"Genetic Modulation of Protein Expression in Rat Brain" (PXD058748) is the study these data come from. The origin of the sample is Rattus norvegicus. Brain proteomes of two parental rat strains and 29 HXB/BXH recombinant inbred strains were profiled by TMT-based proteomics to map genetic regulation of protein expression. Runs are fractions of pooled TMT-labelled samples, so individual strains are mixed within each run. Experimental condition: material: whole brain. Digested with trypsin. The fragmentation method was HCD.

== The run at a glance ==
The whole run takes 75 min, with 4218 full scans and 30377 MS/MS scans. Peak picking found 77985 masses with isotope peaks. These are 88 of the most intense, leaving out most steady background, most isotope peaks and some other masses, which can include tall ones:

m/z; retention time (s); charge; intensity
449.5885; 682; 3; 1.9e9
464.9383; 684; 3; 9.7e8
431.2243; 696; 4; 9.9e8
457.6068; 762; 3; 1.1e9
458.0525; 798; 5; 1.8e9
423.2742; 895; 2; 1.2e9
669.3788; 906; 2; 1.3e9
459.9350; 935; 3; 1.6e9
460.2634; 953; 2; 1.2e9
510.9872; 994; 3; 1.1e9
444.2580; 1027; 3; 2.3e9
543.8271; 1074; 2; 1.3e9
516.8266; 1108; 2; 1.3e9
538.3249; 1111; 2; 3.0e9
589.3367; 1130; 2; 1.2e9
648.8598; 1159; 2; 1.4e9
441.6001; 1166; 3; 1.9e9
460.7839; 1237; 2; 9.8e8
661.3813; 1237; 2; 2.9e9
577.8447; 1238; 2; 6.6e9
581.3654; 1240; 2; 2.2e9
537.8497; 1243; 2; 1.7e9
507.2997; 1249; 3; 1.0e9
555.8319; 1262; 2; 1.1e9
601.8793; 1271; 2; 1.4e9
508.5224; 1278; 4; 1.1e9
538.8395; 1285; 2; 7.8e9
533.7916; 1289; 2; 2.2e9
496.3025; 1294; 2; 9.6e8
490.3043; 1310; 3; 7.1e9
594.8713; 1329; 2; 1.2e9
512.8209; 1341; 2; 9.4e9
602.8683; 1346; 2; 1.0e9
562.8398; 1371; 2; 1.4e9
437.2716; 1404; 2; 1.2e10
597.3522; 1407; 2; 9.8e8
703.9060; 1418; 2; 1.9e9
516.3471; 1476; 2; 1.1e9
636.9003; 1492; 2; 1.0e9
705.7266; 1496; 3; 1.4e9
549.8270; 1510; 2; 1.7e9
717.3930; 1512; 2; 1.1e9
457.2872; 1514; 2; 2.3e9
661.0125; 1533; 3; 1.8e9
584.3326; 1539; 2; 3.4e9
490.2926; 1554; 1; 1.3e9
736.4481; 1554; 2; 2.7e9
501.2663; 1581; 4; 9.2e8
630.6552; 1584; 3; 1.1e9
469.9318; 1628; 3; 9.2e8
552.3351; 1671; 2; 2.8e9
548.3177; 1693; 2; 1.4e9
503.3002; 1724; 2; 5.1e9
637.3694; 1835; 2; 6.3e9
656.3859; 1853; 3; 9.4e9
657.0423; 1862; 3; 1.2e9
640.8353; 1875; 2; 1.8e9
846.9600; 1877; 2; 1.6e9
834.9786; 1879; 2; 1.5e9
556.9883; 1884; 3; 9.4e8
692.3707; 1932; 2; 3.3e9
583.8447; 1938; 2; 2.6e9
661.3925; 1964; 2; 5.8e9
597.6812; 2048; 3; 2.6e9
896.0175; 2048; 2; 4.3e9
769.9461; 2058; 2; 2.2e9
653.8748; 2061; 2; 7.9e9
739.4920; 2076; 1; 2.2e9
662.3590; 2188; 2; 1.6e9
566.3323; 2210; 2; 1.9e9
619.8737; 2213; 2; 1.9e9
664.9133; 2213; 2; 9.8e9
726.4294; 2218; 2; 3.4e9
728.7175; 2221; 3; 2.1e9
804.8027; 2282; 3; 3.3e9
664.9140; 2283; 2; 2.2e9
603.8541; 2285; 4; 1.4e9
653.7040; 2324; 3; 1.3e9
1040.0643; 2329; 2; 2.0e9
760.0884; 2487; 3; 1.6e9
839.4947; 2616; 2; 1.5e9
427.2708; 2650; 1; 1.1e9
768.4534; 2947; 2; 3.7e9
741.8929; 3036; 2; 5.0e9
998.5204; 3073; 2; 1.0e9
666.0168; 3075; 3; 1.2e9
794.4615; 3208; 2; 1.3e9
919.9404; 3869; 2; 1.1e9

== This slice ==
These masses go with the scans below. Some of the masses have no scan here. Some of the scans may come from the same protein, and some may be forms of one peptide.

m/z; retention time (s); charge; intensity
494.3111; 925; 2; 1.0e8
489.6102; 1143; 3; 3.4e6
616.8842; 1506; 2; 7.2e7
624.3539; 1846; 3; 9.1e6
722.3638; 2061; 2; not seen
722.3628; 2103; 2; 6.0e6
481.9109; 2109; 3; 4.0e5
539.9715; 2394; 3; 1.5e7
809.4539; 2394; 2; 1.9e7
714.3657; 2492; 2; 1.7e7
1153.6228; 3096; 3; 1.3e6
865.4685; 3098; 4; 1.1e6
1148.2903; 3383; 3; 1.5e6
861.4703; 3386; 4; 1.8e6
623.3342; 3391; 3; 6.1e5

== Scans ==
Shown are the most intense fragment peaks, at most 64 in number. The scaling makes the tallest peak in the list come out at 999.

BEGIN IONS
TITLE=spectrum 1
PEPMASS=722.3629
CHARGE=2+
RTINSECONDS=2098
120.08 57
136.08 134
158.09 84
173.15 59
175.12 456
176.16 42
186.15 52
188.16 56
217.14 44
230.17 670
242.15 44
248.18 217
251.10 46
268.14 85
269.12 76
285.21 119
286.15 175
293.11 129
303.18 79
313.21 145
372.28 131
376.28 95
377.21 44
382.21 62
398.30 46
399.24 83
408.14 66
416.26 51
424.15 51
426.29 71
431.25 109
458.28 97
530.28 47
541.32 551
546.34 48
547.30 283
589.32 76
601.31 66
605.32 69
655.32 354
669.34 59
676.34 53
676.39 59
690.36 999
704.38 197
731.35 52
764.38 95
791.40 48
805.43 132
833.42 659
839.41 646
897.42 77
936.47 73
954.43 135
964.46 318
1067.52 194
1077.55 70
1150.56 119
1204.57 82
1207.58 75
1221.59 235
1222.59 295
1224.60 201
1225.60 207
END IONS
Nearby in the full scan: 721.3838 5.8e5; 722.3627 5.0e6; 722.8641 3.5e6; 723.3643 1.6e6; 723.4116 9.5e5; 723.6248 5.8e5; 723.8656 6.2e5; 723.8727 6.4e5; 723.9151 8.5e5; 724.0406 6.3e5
Sequences that fit:
#1 [+229.1629]-M[+15.9949]LDYEMLQR | confident
Source protein: CAP-Gly domain-containing linker protein 2 (Clip2, O55156)
Fragment assignments: immonium Y (136.08); y1-NH3 (158.09); y1 (175.12); cleaved tag (230.17); y2-NH3 (286.15); y2 (303.18); b1 (377.21); y3-NH3 (399.24); internal-DYE (408.14); y3 (416.26); internal-YEM (424.15); b2-CH4SO (426.29); y4-NH3 (530.28); b3-CH4SO (541.32); y4 (547.30); b3 (605.32); y5 (676.34); parent-CH4SO²⁺ (690.36); b4-CH4SO (704.38); b5-CH4SO (833.42); y6 (839.41); b5 (897.42); y7 (954.43); b6-CH4SO (964.46); y8 (1067.52); b7-CH4SO (1077.55)

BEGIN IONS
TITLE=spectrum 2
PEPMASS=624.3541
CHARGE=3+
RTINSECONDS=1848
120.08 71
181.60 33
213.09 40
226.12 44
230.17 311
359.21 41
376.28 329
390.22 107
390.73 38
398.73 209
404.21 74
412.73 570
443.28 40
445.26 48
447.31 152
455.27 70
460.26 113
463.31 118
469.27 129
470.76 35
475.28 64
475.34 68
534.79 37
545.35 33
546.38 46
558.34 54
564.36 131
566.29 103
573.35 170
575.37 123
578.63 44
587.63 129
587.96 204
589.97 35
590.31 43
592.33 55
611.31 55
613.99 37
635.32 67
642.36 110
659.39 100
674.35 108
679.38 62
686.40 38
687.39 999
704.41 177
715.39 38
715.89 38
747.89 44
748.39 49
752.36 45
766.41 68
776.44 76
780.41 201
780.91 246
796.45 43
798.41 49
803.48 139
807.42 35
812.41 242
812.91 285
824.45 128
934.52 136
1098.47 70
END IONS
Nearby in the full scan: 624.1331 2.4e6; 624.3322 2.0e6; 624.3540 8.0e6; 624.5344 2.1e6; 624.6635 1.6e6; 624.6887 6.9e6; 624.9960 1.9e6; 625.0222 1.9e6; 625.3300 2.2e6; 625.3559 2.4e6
Sequences that fit:
#1 [+229.1629]-ETLNHLMVEQAK[+229.1629] | confident
Source protein: Unconventional myosin-Va (Myo5a, Q9QYF3)
Fragment assignments: cleaved tag (230.17); b1 (359.21); y1 (376.28); b5-NH3²⁺ (404.21); b5²⁺ (412.73); y2 (447.31); b2 (460.26); b6²⁺ (469.27); b7²⁺ (534.79); a3 (545.35); y3-NH3 (558.34); b3 (573.35); y3 (575.37); a4 (659.39); y4-H2O (686.40); b4 (687.39); y4 (704.41); b11²⁺ (748.39); a5 (796.45); y5 (803.48); b5-NH3 (807.42); b5 (824.45); y6 (934.52)

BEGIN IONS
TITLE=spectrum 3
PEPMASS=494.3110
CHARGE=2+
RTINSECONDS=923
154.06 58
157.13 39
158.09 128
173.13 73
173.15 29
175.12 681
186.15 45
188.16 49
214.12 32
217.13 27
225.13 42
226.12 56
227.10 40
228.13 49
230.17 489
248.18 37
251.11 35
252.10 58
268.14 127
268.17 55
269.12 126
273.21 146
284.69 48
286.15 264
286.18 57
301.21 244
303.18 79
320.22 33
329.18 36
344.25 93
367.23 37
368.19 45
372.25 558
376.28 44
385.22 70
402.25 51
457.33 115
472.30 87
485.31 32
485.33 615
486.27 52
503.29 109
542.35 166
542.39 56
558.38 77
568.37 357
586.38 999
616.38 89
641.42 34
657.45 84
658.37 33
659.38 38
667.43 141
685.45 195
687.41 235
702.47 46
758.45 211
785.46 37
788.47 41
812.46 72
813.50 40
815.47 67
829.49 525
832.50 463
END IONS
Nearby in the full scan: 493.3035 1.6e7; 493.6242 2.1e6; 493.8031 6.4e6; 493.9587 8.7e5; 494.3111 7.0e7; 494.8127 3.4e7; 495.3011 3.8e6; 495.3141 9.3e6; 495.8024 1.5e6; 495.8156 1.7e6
Sequences that fit:
#1 [+229.1629]-AAITVQR | confident
Source protein: Unconventional myosin-Va (Myo5a, Q9QYF3) (or a close relative)
Fragment assignments: y1-NH3 (158.09); y1 (175.12); internal-VQ (228.13); cleaved tag (230.17); internal-AIT-H2O (268.17); a1 (273.21); y2-NH3 (286.15); internal-AIT (286.18); b1 (301.21); y2 (303.18); internal-TVQ (329.18); a2 (344.25); b2 (372.25); y3-NH3 (385.22); y3 (402.25); a3 (457.33); parent-H2O²⁺ (485.31); b3 (485.33); y4-NH3 (486.27); y4 (503.29); a4 (558.38); b4-H2O (568.37); b4 (586.38); y5 (616.38); a5 (657.45); b5-H2O (667.43); b5 (685.45); y6 (687.41); b6 (813.50)

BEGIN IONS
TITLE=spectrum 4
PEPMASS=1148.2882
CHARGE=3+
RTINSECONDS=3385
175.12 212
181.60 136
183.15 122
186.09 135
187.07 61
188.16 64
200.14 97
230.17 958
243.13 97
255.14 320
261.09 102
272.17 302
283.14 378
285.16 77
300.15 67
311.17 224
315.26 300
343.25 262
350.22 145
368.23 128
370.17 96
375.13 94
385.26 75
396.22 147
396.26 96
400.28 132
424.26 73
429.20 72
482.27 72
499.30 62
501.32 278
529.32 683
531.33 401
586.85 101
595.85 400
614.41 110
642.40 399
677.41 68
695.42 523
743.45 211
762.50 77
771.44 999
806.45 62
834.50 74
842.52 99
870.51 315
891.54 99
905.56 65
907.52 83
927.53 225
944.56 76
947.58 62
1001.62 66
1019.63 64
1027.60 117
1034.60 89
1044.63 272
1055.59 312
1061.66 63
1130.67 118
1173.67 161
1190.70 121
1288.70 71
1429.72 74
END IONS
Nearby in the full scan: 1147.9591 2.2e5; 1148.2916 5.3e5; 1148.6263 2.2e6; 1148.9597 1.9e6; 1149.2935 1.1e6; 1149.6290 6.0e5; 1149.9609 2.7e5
Sequences that fit:
#1 [+229.1629]-IGELEVGQMENISPGQIIDEPIRPVNIPR | confident
Source protein: Unconventional myosin-Va (Myo5a, Q9QYF3)
Fragment assignments: y1 (175.12); internal-GQ (186.09); internal-GE (187.07); cleaved tag (230.17); internal-EL (243.13); y2-NH3 (255.14); internal-ME (261.09); y2 (272.17); internal-PGQ (283.14); internal-VGQ (285.16); internal-GEL (300.15); internal-PVN (311.17); a1 (315.26); b1 (343.25); y3-NH3 (368.23); internal-SPGQ (370.17); internal-MEN (375.13); y3 (385.26); internal-PGQI (396.22); b2 (400.28); internal-PVNI (424.26); internal-GELE (429.20); y4-NH3 (482.27); y4 (499.30); a3 (501.32); b3 (529.32); y9²⁺ (531.33); y10-H2O²⁺ (586.85); y10²⁺ (595.85); a4 (614.41); b4 (642.40); internal-PIRPVN (677.41); y6 (695.42); a5 (743.45); b5 (771.44); y7-NH3 (834.50); a6 (842.52); b6 (870.51); y16²⁺ (907.52); b7 (927.53); y8-NH3 (947.58); a8 (1027.60); y9-NH3 (1044.63); b8 (1055.59); y9 (1061.66); y10-NH3 (1173.67); y10 (1190.70); y11-NH3 (1288.70); b11 (1429.72)

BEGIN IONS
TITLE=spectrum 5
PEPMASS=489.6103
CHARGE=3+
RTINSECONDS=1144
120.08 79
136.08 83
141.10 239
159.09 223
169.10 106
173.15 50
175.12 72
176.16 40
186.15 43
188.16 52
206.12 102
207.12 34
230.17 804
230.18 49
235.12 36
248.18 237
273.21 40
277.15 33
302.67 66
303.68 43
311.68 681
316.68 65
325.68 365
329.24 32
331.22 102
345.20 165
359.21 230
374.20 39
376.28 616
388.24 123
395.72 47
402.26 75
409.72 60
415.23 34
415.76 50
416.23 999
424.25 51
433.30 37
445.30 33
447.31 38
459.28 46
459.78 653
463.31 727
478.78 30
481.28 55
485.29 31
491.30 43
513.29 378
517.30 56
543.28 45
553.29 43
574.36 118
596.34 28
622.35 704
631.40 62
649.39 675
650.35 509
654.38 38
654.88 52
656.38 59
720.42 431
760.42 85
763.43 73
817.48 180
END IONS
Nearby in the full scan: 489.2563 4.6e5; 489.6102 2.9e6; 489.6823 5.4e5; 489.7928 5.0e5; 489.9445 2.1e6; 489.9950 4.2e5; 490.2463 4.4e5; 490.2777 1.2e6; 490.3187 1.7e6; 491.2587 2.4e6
Sequences that fit:
#1 [+229.1629]-EGPHPAWSK[+229.1629] | confident
Source protein: Tensin 1 (Tns1, A0A8I6A656)
Fragment assignments: internal-PA-CO (141.10); immonium W (159.09); internal-PA (169.10); internal-PH-CO (207.12); cleaved tag (230.17); internal-PH (235.12); y3-NH3²⁺ (316.68); b4²⁺ (325.68); a1 (331.22); b1 (359.21); b5²⁺ (374.20); y1 (376.28); a2 (388.24); b6²⁺ (409.72); b2 (416.23); y2-H2O (445.30); y2 (463.31); a3 (485.29); b3 (513.29); y7-H2O²⁺ (517.30); a4 (622.35); y3 (649.39); b4 (650.35); y4 (720.42); y5 (817.48)

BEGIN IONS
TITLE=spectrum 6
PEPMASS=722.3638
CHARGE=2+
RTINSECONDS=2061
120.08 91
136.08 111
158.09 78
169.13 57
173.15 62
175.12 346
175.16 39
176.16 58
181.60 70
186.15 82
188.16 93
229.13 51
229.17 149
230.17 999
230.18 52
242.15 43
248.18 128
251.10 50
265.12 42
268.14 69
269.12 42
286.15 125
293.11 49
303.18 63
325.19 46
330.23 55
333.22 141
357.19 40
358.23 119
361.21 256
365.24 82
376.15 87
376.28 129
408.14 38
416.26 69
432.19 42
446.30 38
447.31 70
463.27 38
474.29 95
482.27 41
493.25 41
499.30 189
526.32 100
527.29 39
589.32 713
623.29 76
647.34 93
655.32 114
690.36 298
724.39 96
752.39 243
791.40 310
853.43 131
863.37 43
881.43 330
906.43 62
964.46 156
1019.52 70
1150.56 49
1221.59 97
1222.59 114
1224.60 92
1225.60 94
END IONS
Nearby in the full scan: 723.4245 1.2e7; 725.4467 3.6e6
The same precursor as scan 1. A modification may sit on another residue here, which would move the fragments between the two sites. The peaks in common include that scan's y1, y2 and y3.
Sequences that fit:
#1 [+229.1629]-MLDYEM[+15.9949]LQR | confident
Source protein: CAP-Gly domain-containing linker protein 2 (Clip2, O55156)
Fragment assignments: immonium Y (136.08); y1-NH3 (158.09); y1 (175.12); cleaved tag (230.17); y2-NH3 (286.15); y2 (303.18); a1 (333.22); b1 (361.21); internal-DYE (408.14); y3 (416.26); a2 (446.30); b2 (474.29); y4-CH4SO (499.30); b3 (589.32); parent-CH4SO²⁺ (690.36); a4 (724.39); b4 (752.39); y6-CH4SO (791.40); a5 (853.43); b5 (881.43); y7-CH4SO (906.43); b6-CH4SO (964.46); y8-CH4SO (1019.52)

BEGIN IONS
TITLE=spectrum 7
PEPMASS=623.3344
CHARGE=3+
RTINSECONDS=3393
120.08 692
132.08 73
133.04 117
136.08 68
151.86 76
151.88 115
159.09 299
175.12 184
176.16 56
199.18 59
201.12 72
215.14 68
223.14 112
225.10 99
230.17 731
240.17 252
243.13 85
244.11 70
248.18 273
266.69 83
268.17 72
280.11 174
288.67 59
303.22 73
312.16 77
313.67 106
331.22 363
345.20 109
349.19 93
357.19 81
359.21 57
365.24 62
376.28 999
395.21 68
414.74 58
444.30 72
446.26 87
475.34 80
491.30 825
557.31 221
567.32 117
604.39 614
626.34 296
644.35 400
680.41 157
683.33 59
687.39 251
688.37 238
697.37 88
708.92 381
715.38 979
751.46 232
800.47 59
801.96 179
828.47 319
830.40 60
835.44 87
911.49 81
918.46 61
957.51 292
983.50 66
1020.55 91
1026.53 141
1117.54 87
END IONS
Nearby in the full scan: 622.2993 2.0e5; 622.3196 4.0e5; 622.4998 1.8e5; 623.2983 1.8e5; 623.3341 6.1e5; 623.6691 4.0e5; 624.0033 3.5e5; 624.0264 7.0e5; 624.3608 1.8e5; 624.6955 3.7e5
Sequences that fit:
#1 [+229.1629]-TPESALEC[+57.0215]FLDK[+229.1629] | confident
Source protein: Phosphodiesterase (Pde8b, A0A8I5ZTX5)
Fragment assignments: immonium F (120.08); immonium C(cam) (133.04); internal-LE-CO (215.14); cleaved tag (230.17); internal-LE (243.13); a1 (303.22); b1 (331.22); y1 (376.28); y2 (491.30); b3 (557.31); y3 (604.39); b4-H2O (626.34); b4 (644.35); a5 (687.39); b5-H2O (697.37); b5 (715.38); y4 (751.46); a6 (800.47); b6 (828.47); y5 (911.49); b7 (957.51); b8 (1117.54)

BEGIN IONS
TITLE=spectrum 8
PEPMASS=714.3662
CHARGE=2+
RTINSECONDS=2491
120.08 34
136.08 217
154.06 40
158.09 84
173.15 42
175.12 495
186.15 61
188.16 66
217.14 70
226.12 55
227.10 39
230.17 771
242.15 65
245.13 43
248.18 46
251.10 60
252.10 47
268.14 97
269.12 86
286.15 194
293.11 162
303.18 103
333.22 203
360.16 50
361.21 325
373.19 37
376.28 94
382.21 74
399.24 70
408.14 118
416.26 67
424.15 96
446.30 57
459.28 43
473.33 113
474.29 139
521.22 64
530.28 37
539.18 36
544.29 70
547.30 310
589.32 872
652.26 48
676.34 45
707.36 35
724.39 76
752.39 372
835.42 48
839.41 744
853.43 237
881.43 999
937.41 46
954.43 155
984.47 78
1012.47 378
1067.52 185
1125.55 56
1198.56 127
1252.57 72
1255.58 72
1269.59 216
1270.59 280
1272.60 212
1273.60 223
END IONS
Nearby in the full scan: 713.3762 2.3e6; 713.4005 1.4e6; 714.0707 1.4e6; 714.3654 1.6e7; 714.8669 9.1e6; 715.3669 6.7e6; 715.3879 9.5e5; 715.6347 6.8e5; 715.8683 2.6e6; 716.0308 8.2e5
Relative to scan 1, this peptide measures about 15.99 Da lighter. The peaks in common include that scan's y1, y2, y3, y4, y5, y6, y7 and y8. Moved by the same mass: scan 1's b1 to 361.21, b3 to 589.32, b5 to 881.43.
Sequences that fit:
#1 [+229.1629]-MLDYEMLQR | confident
Source protein: CAP-Gly domain-containing linker protein 2 (Clip2, O55156)
Fragment assignments: immonium Y (136.08); y1-NH3 (158.09); y1 (175.12); internal-ML-CO (217.14); cleaved tag (230.17); internal-LQ (242.15); internal-ML (245.13); y2-NH3 (286.15); internal-YE (293.11); y2 (303.18); a1 (333.22); b1 (361.21); internal-MLQ (373.19); y3-NH3 (399.24); internal-DYE (408.14); y3 (416.26); internal-YEM (424.15); a2 (446.30); b2 (474.29); internal-LDYE (521.22); y4-NH3 (530.28); internal-DYEM (539.18); y4 (547.30); b3 (589.32); y5 (676.34); a4 (724.39); b4 (752.39); y6 (839.41); a5 (853.43); b5 (881.43); y7-NH3 (937.41); y7 (954.43); a6 (984.47); b6 (1012.47); y8 (1067.52); b7 (1125.55)

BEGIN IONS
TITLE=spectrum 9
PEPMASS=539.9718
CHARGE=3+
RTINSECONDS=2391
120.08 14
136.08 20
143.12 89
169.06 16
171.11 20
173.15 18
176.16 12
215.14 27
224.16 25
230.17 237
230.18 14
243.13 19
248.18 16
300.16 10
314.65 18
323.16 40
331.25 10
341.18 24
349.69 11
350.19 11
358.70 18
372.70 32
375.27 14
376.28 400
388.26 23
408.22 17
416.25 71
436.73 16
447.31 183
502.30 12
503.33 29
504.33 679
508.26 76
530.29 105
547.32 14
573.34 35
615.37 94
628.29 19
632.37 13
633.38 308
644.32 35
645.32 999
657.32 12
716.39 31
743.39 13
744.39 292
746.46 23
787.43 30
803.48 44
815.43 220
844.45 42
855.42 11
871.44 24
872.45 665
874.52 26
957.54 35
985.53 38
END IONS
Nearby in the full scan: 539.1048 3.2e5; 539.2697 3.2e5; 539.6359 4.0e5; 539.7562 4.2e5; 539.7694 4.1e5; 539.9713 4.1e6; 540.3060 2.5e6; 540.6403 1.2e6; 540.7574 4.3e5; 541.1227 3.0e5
Sequences that fit:
#1 [+229.1629]-WNDVAGLEGAK[+229.1629] | confident
Source protein: Vacuolar protein sorting-associated protein 4A (Vps4a, Q793F9)
Fragment assignments: internal-VA-CO (143.12); internal-VA (171.11); internal-LE-CO (215.14); y2²⁺ (224.16); cleaved tag (230.17); internal-LE (243.13); internal-GLE (300.16); y1 (376.28); a1 (388.26); b1 (416.25); y2 (447.31); a2 (502.30); y3 (504.33); b2 (530.29); y4-H2O (615.37); b3-NH3 (628.29); y4 (633.38); b3 (645.32); a4 (716.39); b4 (744.39); y5 (746.46); a5 (787.43); y6 (803.48); b5 (815.43); a6 (844.45); b6-NH3 (855.42); b6 (872.45); y7 (874.52); a7 (957.54); b7 (985.53)

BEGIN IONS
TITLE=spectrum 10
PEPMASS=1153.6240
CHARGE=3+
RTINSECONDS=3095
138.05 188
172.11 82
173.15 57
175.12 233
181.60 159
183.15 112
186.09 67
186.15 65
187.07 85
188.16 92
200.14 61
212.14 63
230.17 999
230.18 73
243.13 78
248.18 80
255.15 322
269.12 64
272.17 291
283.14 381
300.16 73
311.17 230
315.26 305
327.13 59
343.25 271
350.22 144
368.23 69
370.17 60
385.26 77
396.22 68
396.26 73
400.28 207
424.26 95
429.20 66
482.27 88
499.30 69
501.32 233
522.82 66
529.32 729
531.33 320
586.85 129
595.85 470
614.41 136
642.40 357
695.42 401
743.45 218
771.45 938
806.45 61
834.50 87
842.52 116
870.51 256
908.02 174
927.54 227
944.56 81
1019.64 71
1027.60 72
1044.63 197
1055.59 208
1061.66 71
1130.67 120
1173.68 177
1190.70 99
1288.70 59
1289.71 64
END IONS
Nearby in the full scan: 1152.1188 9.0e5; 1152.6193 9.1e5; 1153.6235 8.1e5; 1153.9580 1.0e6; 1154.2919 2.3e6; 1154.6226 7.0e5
Relative to scan 4, the neutral mass is about 16.01 Da heavier. Recurring here: that scan's y2, y3, y4, y6, y9, y9²⁺, y10 and y10²⁺.
Sequences that fit:
#1 [+229.1629]-IGELEVGQM[+15.9949]ENISPGQIIDEPIRPVNIPR | confident
Source protein: Unconventional myosin-Va (Myo5a, Q9QYF3)
Fragment assignments: y1 (175.12); internal-GQ (186.09); internal-GE (187.07); cleaved tag (230.17); internal-EL (243.13); y2-NH3 (255.15); y2 (272.17); internal-PGQ (283.14); internal-GEL (300.16); internal-PVN (311.17); a1 (315.26); b1 (343.25); y3-NH3 (368.23); internal-SPGQ (370.17); y3 (385.26); internal-PGQI (396.22); b2 (400.28); internal-PVNI (424.26); internal-GELE (429.20); y4-NH3 (482.27); y4 (499.30); a3 (501.32); y9-NH3²⁺ (522.82); b3 (529.32); y9²⁺ (531.33); y10-H2O²⁺ (586.85); y10²⁺ (595.85); a4 (614.41); b4 (642.40); y6 (695.42); a5 (743.45); b5 (771.45); y7-NH3 (834.50); a6 (842.52); b6 (870.51); b7 (927.54); a8 (1027.60); y9-NH3 (1044.63); b8 (1055.59); y9 (1061.66); y10-NH3 (1173.68); y10 (1190.70); y11-NH3 (1288.70); y11-NH3 M+1 (1289.71)

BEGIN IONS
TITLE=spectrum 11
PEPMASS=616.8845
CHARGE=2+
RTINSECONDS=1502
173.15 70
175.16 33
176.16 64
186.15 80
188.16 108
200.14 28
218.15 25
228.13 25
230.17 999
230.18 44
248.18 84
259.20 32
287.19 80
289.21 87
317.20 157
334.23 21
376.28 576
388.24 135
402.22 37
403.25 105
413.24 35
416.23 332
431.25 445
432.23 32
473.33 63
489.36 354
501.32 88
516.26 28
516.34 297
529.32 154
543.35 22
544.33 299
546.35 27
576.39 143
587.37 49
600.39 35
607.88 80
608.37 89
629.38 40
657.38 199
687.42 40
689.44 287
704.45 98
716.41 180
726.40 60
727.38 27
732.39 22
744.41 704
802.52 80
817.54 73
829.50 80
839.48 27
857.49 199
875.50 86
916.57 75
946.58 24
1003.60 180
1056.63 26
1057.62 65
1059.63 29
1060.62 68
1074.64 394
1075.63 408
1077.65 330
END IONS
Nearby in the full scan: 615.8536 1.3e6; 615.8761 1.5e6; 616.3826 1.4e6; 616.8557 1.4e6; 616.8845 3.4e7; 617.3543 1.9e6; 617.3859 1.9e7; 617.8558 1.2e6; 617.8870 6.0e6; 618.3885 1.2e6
Sequences that fit:
#1 [+229.1629]-GEIQSLK[+229.1629] | confident
Source protein: Unconventional myosin-Va (Myo5a, Q9QYF3)
Fragment assignments: cleaved tag (230.17); a1 (259.20); b1 (287.19); y1 (376.28); a2 (388.24); b2 (416.23); y2 (489.36); a3 (501.32); b3 (529.32); y3 (576.39); parent-H2O²⁺ (607.88); parent-NH3²⁺ (608.37); a4 (629.38); b4 (657.38); y4-NH3 (687.42); y4 (704.45); a5 (716.41); b5-H2O (726.40); b5-NH3 (727.38); b5 (744.41); y5 (817.54); a6 (829.50); b6-H2O (839.48); b6 (857.49); y6 (946.58)

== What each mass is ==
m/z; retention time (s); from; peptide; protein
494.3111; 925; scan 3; [+229.1629]-AAITVQR; Myo5a (or a close relative)
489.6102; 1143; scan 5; [+229.1629]-EGPHPAWSK[+229.1629]; Tns1
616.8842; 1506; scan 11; [+229.1629]-GEIQSLK[+229.1629]; Myo5a
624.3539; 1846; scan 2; [+229.1629]-ETLNHLMVEQAK[+229.1629]; Myo5a
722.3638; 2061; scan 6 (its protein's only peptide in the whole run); [+229.1629]-MLDYEM[+15.9949]LQR; Clip2 (rests on one peptide)
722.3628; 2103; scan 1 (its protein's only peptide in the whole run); [+229.1629]-M[+15.9949]LDYEMLQR; Clip2 (rests on one peptide)
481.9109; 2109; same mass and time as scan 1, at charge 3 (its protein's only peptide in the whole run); [+229.1629]-M[+15.9949]LDYEMLQR; Clip2 (rests on one peptide)
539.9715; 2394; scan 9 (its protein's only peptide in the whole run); [+229.1629]-WNDVAGLEGAK[+229.1629]; Vps4a (rests on one peptide)
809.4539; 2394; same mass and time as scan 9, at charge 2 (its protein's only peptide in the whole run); [+229.1629]-WNDVAGLEGAK[+229.1629]; Vps4a (rests on one peptide)
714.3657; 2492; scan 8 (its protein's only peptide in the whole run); [+229.1629]-MLDYEMLQR; Clip2 (rests on one peptide)
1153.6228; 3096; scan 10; [+229.1629]-IGELEVGQM[+15.9949]ENISPGQIIDEPIRPVNIPR; Myo5a
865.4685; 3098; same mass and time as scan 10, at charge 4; [+229.1629]-IGELEVGQM[+15.9949]ENISPGQIIDEPIRPVNIPR; Myo5a
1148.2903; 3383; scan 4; [+229.1629]-IGELEVGQMENISPGQIIDEPIRPVNIPR; Myo5a
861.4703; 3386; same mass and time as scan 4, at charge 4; [+229.1629]-IGELEVGQMENISPGQIIDEPIRPVNIPR; Myo5a
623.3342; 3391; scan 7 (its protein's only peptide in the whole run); [+229.1629]-TPESALEC[+57.0215]FLDK[+229.1629]; Pde8b (rests on one peptide)

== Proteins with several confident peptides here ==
- Scans 2, 3, 4, 10 and 11: 4 peptides of Unconventional myosin-Va (Myo5a, Q9QYF3). These scans cover residues 792-798, 1039-1050, 1342-1348 and 1413-1441 of its 1828 residues. 1 of the peptides could also come from a close relative.